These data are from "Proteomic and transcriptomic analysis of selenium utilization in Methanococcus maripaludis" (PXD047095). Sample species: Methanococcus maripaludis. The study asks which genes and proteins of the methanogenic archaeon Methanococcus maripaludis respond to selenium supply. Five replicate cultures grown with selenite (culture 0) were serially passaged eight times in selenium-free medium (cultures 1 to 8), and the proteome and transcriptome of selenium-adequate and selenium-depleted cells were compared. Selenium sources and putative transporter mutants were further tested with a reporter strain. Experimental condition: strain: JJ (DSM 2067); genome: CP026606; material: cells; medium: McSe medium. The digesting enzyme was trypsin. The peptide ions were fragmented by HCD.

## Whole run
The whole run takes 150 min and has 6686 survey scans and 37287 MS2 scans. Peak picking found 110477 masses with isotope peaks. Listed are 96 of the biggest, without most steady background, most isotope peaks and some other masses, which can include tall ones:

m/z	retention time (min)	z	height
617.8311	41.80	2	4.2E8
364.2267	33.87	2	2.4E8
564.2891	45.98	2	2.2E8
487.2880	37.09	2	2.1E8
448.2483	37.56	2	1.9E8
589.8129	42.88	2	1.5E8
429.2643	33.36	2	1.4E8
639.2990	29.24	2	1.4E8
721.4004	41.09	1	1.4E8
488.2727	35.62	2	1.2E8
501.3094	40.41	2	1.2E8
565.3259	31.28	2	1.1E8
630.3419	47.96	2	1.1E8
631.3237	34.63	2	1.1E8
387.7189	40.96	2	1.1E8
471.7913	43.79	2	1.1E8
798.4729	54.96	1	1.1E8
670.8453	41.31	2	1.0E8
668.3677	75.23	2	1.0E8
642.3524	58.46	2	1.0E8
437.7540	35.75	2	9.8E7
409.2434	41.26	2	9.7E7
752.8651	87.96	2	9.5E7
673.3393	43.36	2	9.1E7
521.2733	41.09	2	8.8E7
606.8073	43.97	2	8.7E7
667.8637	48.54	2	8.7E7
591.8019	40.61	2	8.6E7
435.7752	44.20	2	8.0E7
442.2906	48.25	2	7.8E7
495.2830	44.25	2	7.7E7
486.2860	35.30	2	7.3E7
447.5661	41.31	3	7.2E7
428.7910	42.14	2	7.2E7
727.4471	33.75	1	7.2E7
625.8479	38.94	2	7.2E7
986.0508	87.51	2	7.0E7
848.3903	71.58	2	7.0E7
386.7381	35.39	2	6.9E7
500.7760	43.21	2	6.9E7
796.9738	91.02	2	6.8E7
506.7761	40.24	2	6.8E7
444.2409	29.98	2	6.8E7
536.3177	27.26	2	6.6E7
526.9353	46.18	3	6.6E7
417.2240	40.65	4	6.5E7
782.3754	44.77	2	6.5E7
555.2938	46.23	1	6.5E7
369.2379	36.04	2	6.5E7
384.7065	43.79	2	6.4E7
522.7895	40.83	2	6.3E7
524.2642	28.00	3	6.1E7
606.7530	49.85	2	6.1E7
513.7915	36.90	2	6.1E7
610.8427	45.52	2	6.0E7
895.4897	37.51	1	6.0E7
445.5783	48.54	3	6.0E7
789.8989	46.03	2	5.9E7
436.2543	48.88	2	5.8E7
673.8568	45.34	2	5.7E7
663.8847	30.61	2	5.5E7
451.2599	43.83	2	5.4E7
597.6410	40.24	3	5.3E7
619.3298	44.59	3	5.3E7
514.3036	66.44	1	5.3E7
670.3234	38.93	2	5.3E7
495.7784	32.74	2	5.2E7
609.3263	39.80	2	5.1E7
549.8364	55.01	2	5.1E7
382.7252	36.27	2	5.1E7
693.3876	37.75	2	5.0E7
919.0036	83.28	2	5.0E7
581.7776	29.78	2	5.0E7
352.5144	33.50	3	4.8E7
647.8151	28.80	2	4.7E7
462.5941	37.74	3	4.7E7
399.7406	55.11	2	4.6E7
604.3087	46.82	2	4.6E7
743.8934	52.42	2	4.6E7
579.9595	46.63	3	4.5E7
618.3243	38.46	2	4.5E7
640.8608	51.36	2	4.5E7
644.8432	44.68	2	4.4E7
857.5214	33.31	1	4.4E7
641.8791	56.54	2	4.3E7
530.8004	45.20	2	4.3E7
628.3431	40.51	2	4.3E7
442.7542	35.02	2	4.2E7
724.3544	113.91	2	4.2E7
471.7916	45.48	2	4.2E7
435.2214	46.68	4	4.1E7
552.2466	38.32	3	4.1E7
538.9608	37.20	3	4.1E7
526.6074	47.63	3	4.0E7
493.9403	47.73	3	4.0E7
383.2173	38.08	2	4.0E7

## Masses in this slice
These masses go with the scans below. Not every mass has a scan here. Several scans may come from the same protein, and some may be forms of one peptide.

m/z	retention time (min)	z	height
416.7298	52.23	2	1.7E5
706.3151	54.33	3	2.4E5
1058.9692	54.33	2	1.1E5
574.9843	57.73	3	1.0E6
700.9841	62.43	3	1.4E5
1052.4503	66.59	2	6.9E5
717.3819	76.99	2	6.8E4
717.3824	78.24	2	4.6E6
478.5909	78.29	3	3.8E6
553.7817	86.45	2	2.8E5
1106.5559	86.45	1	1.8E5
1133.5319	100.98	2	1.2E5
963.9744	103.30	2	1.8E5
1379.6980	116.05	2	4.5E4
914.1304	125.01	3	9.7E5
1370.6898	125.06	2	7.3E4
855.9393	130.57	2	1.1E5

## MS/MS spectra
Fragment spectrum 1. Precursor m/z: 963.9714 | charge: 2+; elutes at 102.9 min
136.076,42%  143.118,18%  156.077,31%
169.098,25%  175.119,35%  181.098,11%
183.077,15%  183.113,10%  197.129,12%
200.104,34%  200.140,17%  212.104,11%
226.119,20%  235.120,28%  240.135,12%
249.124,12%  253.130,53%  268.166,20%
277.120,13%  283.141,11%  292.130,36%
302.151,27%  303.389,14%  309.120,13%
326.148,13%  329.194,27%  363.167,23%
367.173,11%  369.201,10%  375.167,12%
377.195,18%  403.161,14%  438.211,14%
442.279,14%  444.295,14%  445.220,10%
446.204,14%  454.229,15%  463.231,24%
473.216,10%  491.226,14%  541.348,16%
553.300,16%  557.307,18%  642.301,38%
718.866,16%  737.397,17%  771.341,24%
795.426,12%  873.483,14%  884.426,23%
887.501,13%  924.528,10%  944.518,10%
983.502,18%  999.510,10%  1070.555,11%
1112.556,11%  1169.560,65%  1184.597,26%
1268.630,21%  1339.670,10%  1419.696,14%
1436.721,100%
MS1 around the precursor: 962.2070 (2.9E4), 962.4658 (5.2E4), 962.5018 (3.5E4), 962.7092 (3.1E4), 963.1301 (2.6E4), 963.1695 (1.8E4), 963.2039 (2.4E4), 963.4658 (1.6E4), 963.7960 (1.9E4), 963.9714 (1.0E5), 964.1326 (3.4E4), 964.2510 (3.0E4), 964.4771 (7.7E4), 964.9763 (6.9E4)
Annotated peaks:
mz,ion
156.077,y1
169.098,int PA
183.077,b2-NH3
200.104,b2
212.104,int NP
235.120,y2-H2O
253.130,y2
268.166,int PAV
283.141,int ANP
292.130,int SGF
302.151,int GFP
326.148,b4-H2O
367.173,y3
438.211,y4
454.229,int PAVGE
463.231,a5
473.216,b5-H2O
491.226,b5
553.300,int PAVGEV
642.301,y6
718.866,y14 2+
771.341,y7
884.426,y8
983.502,y9
1169.560,y11
1268.630,y12
1339.670,y13
1419.696,y14-NH3
1436.721,y14
Best hit: AQSGFPAVGEVLEGFANPH
ID confidence: confident, 99%
Source protein: Fructose-1,6-bisphosphate aldolase/phosphatase (fbp, A0A2L1C9W3)

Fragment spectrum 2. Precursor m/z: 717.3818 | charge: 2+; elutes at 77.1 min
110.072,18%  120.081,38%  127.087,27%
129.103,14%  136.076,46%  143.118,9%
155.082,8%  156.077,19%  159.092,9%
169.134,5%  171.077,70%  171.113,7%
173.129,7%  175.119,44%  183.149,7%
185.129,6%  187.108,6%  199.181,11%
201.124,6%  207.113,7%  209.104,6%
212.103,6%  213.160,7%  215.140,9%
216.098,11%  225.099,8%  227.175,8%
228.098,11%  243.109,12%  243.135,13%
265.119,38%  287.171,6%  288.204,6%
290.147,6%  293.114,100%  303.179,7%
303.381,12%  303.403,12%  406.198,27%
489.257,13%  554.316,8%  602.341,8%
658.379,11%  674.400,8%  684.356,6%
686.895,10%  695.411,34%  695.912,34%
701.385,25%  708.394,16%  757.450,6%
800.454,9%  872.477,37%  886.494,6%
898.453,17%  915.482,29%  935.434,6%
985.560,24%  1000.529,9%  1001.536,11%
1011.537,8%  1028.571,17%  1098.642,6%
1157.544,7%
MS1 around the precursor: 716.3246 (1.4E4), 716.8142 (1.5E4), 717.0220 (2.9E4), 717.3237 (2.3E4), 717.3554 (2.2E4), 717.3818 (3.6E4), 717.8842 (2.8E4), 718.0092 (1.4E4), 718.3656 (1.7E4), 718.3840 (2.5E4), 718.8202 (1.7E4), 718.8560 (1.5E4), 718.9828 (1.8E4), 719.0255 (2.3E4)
Annotated peaks:
mz,ion
110.072,imm. H
120.081,imm. F
136.076,imm. Y
175.119,y1
199.181,int IL-CO
209.104,int AH
215.140,int EI-CO
227.175,int IL
243.135,int EI
265.119,a2
293.114,b2
406.198,b3
554.316,y4
684.356,y5-NH3
701.385,y5
800.454,y6
898.453,y7-NH3
915.482,y7
1011.537,y8-NH3
1028.571,y8
Best hit: YEILDVFAHK(+43.01)R
ID confidence: probable, 85%
Source protein: Fructose-1,6-bisphosphate aldolase/phosphatase (fbp, A0A2L1C9W3)

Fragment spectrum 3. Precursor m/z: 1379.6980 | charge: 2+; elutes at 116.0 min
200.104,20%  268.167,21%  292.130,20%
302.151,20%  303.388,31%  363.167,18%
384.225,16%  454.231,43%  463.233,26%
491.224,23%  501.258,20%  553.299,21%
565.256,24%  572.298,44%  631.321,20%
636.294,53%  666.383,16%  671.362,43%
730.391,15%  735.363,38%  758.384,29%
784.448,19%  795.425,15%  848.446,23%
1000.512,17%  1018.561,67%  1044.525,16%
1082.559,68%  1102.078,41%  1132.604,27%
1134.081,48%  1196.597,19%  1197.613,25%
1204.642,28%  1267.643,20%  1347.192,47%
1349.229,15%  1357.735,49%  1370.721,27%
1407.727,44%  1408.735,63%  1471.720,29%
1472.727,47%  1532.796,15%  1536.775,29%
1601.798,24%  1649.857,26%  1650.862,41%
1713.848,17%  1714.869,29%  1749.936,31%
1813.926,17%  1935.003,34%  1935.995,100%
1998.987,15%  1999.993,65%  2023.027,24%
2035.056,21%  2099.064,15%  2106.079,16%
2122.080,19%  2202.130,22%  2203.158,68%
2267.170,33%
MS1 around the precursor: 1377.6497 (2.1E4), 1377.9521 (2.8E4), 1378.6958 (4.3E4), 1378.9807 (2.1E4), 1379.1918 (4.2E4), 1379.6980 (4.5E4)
Annotated peaks:
mz,ion
200.104,b2
268.167,int PAV
292.130,int SGF
302.151,int GFP
454.231,int PAVGE
463.233,a5
491.224,b5
501.258,y4-CH4SO
553.299,int PAVGEV
565.256,y4
572.298,y5-CH4SO
636.294,y5
671.362,y6-CH4SO
730.391,a8
735.363,y6
758.384,b8
784.448,y7-CH4SO
848.446,y7
1018.561,y9-CH4SO
1082.559,y9
1132.604,y10-CH4SO
1196.597,y10
1267.643,y11
1407.727,y13-CH4SO
1408.735,y13-CH4SO isotope
1471.720,y13
1472.727,b15-NH3
1536.775,y14-CH4SO
1649.857,y15-CH4SO
1650.862,y15-CH4SO isotope
1713.848,y15
1998.987,y18
1999.993,y18 isotope
Best hit: AQSGFPAVGEVLEGFANPHLVAGWM(+15.99)R picked at isotope +2
ID confidence: probable, 90%
Source protein: Fructose-1,6-bisphosphate aldolase/phosphatase (fbp, A0A2L1C9W3)

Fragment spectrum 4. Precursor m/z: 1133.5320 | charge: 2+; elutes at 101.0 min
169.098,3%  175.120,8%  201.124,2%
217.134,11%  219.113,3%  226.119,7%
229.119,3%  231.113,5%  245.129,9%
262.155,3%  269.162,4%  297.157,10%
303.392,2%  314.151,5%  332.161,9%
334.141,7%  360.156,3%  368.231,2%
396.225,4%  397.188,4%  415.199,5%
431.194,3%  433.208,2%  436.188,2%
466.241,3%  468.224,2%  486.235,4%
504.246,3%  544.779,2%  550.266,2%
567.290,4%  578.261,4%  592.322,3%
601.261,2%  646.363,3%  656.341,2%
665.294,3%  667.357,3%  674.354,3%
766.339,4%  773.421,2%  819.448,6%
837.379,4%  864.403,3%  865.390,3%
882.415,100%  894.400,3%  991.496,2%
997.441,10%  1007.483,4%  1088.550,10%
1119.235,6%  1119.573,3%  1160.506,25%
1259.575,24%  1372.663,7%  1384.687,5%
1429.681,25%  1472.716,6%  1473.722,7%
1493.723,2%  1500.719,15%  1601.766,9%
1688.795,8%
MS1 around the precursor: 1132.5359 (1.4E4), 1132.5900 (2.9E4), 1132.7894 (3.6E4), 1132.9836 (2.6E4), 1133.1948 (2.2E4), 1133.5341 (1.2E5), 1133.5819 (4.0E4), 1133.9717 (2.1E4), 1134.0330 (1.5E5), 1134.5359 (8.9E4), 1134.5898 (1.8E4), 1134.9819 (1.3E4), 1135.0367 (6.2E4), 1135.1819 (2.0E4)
Annotated peaks:
mz,ion
175.120,y1
217.134,int PF-CO
219.113,b2
245.129,int PF
314.151,int PFS-H2O
332.161,int PFS
334.141,b3
360.156,int DPF
431.194,b4
433.208,int PFST
466.241,y4
504.246,int PFSTA
550.266,y5-NH3
567.290,y5
578.261,b5
665.294,b6
766.339,b7
837.379,b8
864.403,y8-H2O
865.390,y8-NH3
882.415,y8
894.400,b9
997.441,y9
1007.483,b10
1088.550,b11-H2O
1160.506,y10
1259.575,y11
1372.663,y12
1429.681,y13
1500.719,y14
1601.766,y15
1688.795,y16
Best hit: FADPFSTAGLVYDPSMTSGFR
ID confidence: confident, 99%
Source protein: Fructose-1,6-bisphosphate aldolase/phosphatase (fbp, A0A2L1C9W3)

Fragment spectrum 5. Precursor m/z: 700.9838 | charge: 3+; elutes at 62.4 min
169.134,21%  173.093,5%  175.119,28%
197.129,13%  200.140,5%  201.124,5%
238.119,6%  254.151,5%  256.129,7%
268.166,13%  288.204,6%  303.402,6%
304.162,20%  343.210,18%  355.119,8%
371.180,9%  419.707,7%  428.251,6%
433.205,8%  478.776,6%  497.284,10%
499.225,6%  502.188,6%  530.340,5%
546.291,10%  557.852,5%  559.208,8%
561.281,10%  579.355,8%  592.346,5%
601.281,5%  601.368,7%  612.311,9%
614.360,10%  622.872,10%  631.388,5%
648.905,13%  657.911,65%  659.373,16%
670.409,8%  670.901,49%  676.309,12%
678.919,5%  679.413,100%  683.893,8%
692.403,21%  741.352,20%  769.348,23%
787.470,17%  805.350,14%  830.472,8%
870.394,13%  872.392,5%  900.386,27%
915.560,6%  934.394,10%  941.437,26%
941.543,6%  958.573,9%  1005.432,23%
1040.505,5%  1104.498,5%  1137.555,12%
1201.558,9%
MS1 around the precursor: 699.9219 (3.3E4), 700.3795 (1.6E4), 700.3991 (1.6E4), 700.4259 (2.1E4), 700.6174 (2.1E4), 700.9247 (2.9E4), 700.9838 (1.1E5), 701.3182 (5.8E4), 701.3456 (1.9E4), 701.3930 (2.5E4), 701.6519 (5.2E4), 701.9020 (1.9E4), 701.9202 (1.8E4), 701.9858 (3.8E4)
Annotated peaks:
mz,ion
175.119,y1
268.166,int GPI
343.210,y3
355.119,b3
497.284,y5-CH4SO
499.225,b9 2+
502.188,b4
559.208,b5
561.281,y5
601.281,y11 2+
612.311,y6-CH4SO
676.309,y6
741.352,a7
769.348,b7
805.350,y7
870.394,y8-CH4SO
872.392,a8
900.386,b8
934.394,y8
941.437,y9-CH4SO
1005.432,y9
1040.505,y10-CH4SO
1104.498,y10
1137.555,y11-CH4SO
1201.558,y11
Best hit: GC(+57.02)HFGPIMPVAEEDAM(+15.99)PAR
ID confidence: confident, 99%
Source protein: Fructose-1,6-bisphosphate aldolase/phosphatase (fbp, A0A2L1C9W3)

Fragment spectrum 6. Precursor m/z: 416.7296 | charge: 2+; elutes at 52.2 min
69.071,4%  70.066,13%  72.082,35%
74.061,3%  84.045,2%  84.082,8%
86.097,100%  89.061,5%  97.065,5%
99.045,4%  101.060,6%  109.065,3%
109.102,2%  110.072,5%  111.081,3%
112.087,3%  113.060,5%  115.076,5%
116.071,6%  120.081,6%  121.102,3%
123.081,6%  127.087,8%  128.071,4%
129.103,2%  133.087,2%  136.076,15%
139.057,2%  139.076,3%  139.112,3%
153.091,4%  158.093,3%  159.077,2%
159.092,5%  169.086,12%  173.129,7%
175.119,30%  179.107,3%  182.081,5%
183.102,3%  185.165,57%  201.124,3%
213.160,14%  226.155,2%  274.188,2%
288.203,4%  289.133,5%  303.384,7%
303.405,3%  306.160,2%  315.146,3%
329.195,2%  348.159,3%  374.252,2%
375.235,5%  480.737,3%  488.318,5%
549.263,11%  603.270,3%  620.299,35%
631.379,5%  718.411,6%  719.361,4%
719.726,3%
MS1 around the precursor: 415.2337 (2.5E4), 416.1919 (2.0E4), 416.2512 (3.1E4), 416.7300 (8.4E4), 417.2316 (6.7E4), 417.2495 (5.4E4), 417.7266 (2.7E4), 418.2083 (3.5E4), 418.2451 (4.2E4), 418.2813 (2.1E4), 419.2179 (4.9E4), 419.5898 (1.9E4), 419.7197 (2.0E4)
Annotated peaks:
mz,ion
72.082,imm. V
86.097,imm. L/I
112.087,imm. R-NH3
158.093,y1-NH3
159.092,imm. W
175.119,y1
185.165,a2
213.160,b2
289.133,y2-NH3
306.160,y2
315.146,int AGW
549.263,y4
603.270,y5-NH3
620.299,y5
719.361,y6
Best hit: LVAGWMR
ID confidence: confident, 98%
Source protein: Fructose-1,6-bisphosphate aldolase/phosphatase (fbp, A0A2L1C9W3)

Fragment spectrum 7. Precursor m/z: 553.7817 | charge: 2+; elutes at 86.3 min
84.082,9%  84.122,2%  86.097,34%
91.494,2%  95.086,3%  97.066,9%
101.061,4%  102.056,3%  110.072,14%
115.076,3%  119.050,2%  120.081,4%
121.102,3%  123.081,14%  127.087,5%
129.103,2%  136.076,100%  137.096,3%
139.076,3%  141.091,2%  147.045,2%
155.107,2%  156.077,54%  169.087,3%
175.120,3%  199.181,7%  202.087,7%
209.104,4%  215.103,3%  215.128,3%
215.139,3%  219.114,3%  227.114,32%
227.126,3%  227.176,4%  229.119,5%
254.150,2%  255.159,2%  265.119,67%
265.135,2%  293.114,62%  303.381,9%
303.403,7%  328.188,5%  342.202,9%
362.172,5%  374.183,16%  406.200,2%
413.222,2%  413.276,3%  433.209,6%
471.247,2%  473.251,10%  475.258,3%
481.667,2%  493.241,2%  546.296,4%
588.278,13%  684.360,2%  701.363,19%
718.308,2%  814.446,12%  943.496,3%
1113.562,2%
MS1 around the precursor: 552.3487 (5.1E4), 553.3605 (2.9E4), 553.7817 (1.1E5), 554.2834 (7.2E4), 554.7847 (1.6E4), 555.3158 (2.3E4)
Against scan 2, this peptide measures about 327.20 Da lighter. The peaks in common include that scan's b2 and b3. Shifted by that mass: that scan's y4 to 227.114 (y2 here), y5 to 374.183 (y3 here), y6 to 473.251 (y4 here), y7 to 588.278 (y5 here), y8 to 701.363 (y6 here).
Annotated peaks:
mz,ion
86.097,imm. L/I
102.056,imm. E
110.072,imm. H
120.081,imm. F
136.076,imm. Y
156.077,y1
199.181,int IL-CO
209.104,y2-H2O
215.103,int DV
219.114,int FA
227.114,y2
227.176,int IL
229.119,int LD
265.119,a2
293.114,b2
328.188,int LDV
342.202,int ILD
362.172,int DVF
374.183,y3
406.200,b3
433.209,int DVFA
471.247,int EILD
473.251,y4
475.258,int LDVF
588.278,y5
701.363,y6
814.446,y7
943.496,y8
Best hit: YEILDVFAH
ID confidence: confident, 99%
Source protein: Fructose-1,6-bisphosphate aldolase/phosphatase (fbp, A0A2L1C9W3)

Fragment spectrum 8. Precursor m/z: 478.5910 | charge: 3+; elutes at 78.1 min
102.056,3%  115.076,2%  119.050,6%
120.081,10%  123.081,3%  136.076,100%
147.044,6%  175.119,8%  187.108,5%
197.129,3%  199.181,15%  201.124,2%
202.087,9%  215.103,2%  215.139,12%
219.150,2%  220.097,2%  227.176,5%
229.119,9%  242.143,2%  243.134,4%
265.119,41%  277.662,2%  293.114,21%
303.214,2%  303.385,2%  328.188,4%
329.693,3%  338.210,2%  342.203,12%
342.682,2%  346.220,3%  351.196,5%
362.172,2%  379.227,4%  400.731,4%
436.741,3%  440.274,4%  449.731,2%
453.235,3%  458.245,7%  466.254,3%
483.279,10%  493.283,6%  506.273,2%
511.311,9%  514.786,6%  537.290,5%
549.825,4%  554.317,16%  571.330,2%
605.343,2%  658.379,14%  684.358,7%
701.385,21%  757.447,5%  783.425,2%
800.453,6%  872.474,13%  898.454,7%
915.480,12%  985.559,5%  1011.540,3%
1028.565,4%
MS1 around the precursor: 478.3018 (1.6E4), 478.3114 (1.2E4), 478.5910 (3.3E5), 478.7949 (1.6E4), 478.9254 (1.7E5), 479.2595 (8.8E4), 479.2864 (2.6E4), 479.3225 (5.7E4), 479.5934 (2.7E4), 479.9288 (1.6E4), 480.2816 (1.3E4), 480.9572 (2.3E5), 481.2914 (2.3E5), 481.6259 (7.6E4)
The same neutral mass as scan 2, in a different charge state. Shared peaks include scan 2's b2, y1, y4, y5, y6, y7 and y8.
Annotated peaks:
mz,ion
102.056,imm. E
120.081,imm. F
136.076,imm. Y
175.119,y1
187.108,int DV-CO
199.181,int IL-CO
201.124,int LD-CO
215.103,int DV
215.139,int EI-CO
227.176,int IL
229.119,int LD
242.143,y3 2+
243.134,int EI
265.119,a2
277.662,y4 2+
293.114,b2
328.188,int LDV
342.203,int ILD
342.682,y5-NH3 2+
346.220,y2
351.196,y5 2+
362.172,int DVF
400.731,y6 2+
449.731,y7-NH3 2+
458.245,y7 2+
466.254,y3-NH3
483.279,y3
506.273,y8-NH3 2+
514.786,y8 2+
537.290,y4-NH3
554.317,y4
571.330,y9 2+
684.358,y5-NH3
701.385,y5
783.425,y6-NH3
800.453,y6
898.454,y7-NH3
915.480,y7
1011.540,y8-NH3
1028.565,y8
Best hit: YEILDVFAHK(+43.01)R
ID confidence: probable, 90%
Source protein: Fructose-1,6-bisphosphate aldolase/phosphatase (fbp, A0A2L1C9W3)

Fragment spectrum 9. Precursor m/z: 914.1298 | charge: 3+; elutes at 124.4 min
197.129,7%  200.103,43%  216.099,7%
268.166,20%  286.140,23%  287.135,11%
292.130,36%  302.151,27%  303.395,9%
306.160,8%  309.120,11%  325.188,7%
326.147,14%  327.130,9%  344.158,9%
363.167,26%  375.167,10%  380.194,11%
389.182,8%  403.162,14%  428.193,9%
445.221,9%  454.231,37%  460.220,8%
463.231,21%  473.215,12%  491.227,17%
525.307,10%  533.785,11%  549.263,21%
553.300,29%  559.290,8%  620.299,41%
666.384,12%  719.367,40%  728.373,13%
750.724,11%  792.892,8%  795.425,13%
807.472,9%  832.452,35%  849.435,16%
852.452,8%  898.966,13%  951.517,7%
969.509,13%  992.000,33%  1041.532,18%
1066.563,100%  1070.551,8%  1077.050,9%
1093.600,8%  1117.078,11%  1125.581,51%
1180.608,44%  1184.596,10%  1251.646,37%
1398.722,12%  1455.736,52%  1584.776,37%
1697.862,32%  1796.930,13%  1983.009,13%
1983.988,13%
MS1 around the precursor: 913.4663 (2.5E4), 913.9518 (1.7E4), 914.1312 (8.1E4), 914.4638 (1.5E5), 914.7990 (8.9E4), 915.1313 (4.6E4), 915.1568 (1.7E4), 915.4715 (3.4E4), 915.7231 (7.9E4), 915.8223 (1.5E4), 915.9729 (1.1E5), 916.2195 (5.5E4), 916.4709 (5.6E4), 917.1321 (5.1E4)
Relative to scan 1, the neutral mass is about 813.44 Da heavier. Shared peaks include that scan's b2 and b5. Moved by the same mass: that scan's y1 to 969.509 (y8 here), y2 to 1066.563 (y9 here), y3 to 1180.608 (y10 here), y4 to 1251.646 (y11 here), y6 to 1455.736 (y13 here).
Annotated peaks:
mz,ion
200.103,b2
216.099,int QS
268.166,int PAV
286.140,int VGE
287.135,b3
292.130,int SGF
302.151,int GFP
306.160,y2
325.188,int PAVG
326.147,b4-H2O
327.130,b4-NH3
344.158,b4
389.182,int SGFP
454.231,int PAVGE
463.231,a5
473.215,b5-H2O
491.227,b5
533.785,y9 2+
549.263,y4
553.300,int PAVGEV
620.299,y5
719.367,y6
728.373,y13 2+
792.892,y14 2+
832.452,y7
849.435,y15 2+
898.966,y16 2+
969.509,y8
992.000,y18 2+
1041.532,y19 2+
1066.563,y9
1077.050,y20 2+
1117.078,y21-NH3 2+
1125.581,y21 2+
1180.608,y10
1251.646,y11
1398.722,y12
1455.736,y13
1584.776,y14
1697.862,y15
1796.930,y16
1983.009,y18
Best hit: AQSGFPAVGEVLEGFANPHLVAGWMR
ID confidence: confident, 99%
Source protein: Fructose-1,6-bisphosphate aldolase/phosphatase (fbp, A0A2L1C9W3)

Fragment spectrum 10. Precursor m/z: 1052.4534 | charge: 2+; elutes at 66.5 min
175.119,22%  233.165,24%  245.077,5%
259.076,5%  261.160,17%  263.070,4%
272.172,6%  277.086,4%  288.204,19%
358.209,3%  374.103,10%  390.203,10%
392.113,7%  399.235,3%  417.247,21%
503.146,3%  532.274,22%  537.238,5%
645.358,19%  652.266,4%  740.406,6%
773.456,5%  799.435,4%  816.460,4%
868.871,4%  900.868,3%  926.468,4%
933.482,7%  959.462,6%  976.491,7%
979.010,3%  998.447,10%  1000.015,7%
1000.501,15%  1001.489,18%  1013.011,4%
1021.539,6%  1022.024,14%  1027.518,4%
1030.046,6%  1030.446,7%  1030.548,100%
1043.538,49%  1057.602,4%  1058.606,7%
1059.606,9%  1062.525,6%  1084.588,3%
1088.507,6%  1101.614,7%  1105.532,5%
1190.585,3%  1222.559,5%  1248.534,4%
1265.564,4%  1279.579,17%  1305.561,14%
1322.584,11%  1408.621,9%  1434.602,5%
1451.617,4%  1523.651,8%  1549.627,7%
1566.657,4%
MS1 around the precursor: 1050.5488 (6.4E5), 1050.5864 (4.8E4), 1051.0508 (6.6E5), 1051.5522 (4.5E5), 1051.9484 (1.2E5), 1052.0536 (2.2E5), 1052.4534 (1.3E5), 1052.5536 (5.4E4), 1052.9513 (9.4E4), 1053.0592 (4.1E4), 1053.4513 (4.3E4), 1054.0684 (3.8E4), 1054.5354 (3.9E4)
Annotated peaks:
mz,ion
175.119,y1
233.165,a2
261.160,b2
288.204,y2
374.103,int DM(+15.99)E-H2O
392.113,int DM(+15.99)E
399.235,y3-H2O
417.247,y3
532.274,y4
645.358,y5
652.266,b5
773.456,y6
933.482,y7
1062.525,y8
1222.559,y9
Best hit: FIDM(+15.99)EETC(+57.02)EC(+57.02)KIDELR
ID confidence: probable, 90%
Source protein: a variant or close relative of Fructose-1,6-bisphosphate aldolase/phosphatase (fbp, A0A2L1C9W3)

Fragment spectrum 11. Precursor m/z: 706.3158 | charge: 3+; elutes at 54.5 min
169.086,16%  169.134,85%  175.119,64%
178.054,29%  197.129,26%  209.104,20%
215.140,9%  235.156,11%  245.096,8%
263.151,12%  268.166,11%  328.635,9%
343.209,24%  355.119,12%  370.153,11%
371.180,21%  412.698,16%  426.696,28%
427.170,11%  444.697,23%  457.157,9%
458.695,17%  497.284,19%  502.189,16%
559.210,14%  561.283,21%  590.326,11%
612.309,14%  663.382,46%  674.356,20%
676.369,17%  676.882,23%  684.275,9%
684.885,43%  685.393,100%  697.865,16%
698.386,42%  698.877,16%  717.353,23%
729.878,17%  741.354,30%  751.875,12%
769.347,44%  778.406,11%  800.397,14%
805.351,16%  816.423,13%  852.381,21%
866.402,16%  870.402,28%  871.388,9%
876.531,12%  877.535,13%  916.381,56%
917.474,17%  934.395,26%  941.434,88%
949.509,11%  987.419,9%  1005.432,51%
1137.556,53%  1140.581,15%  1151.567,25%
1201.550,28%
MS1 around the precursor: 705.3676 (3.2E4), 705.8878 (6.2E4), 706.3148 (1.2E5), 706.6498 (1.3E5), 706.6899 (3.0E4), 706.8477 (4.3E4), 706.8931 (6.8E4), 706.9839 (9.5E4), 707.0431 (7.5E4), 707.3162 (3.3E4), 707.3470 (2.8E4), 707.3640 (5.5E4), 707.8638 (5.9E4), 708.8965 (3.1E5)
Compared with scan 5, the neutral mass is about 16.00 Da heavier. Shared peaks include that scan's b7, y1, y3, y5, y7, y8, y9 and y11. Moved by the same mass: scan 5's b8 to 916.381.
Annotated peaks:
mz,ion
175.119,y1
268.166,int GPI
328.635,b6 2+
343.209,y3
355.119,b3
458.695,b8 2+
497.284,y5-CH4SO
502.189,b4
559.210,b5
561.283,y5
612.309,y6-CH4SO
741.354,a7
769.347,b7
805.351,y7
852.381,b8-CH4SO
870.402,y8-CH4SO
916.381,b8
934.395,y8
941.434,y17-H2O 2+
987.419,y9-H2O
1005.432,y9
1137.556,y11-CH4SO
1201.550,y11
Best hit: GC(+57.02)HFGPIM(+15.99)PVAEEDAM(+15.99)PAR
ID confidence: confident, 99%
Source protein: Fructose-1,6-bisphosphate aldolase/phosphatase (fbp, A0A2L1C9W3)

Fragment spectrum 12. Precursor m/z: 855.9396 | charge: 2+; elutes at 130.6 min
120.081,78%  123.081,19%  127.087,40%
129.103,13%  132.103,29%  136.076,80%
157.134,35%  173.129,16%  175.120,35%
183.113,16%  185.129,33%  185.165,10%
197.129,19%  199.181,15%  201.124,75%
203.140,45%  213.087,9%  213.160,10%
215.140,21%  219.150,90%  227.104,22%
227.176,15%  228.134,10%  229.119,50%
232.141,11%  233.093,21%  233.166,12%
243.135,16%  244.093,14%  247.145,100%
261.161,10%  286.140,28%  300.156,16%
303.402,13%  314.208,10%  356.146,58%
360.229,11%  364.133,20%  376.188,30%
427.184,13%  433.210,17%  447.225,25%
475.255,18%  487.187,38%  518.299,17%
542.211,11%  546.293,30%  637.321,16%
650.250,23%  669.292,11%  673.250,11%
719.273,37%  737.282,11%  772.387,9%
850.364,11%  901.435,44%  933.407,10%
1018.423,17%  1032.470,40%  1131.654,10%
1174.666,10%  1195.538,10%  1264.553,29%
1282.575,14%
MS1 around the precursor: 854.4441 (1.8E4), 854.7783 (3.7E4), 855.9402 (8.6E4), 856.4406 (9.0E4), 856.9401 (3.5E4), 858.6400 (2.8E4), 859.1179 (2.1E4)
Annotated peaks:
mz,ion
120.081,imm. F
132.103,y1
136.076,imm. Y
185.129,y2-H2O
203.140,y2
219.150,a2
247.145,b2
300.156,int LDA
314.208,int SLL
356.146,int PEE
360.229,b3
376.188,int FLD
427.184,int APEE
447.225,int FLDA
475.255,b4
487.187,int PEEM
518.299,a5
546.293,b5
650.250,int PEEMY
737.282,int PEEMYS
772.387,b7
901.435,b8
1032.470,b9
1195.538,b10
1264.553,b11-H2O
1282.575,b11
Best hit: VFLDAPEEMYSLLAL
ID confidence: confident, 99%
Source protein: Fructose-1,6-bisphosphate aldolase/phosphatase (fbp, A0A2L1C9W3)

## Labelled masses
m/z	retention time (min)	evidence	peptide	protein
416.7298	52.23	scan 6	LVAGWMR	fbp
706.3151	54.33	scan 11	GC(+57.02)HFGPIM(+15.99)PVAEEDAM(+15.99)PAR	fbp
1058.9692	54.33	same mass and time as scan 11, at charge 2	GC(+57.02)HFGPIM(+15.99)PVAEEDAM(+15.99)PAR	fbp
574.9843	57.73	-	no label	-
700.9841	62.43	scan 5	GC(+57.02)HFGPIMPVAEEDAM(+15.99)PAR	fbp
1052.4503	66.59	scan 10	FIDM(+15.99)EETC(+57.02)EC(+57.02)KIDELR	a variant or close relative of fbp
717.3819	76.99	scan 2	YEILDVFAHK(+43.01)R	fbp
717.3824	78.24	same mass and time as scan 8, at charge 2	YEILDVFAHK(+43.01)R	fbp
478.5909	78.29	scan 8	YEILDVFAHK(+43.01)R	fbp
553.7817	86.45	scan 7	YEILDVFAH	fbp
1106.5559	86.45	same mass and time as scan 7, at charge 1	YEILDVFAH	fbp
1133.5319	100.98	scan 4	FADPFSTAGLVYDPSMTSGFR	fbp
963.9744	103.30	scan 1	AQSGFPAVGEVLEGFANPH	fbp
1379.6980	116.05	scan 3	AQSGFPAVGEVLEGFANPHLVAGWM(+15.99)R picked at isotope +2	fbp
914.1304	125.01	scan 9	AQSGFPAVGEVLEGFANPHLVAGWMR	fbp
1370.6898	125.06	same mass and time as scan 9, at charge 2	AQSGFPAVGEVLEGFANPHLVAGWMR	fbp
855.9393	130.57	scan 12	VFLDAPEEMYSLLAL	fbp

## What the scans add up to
- Scans 1, 2, 3, 4, 5, 6, 7, 8, 9, 10, 11 and 12: 9 peptides of Fructose-1,6-bisphosphate aldolase/phosphatase (fbp, A0A2L1C9W3) or of its close relatives.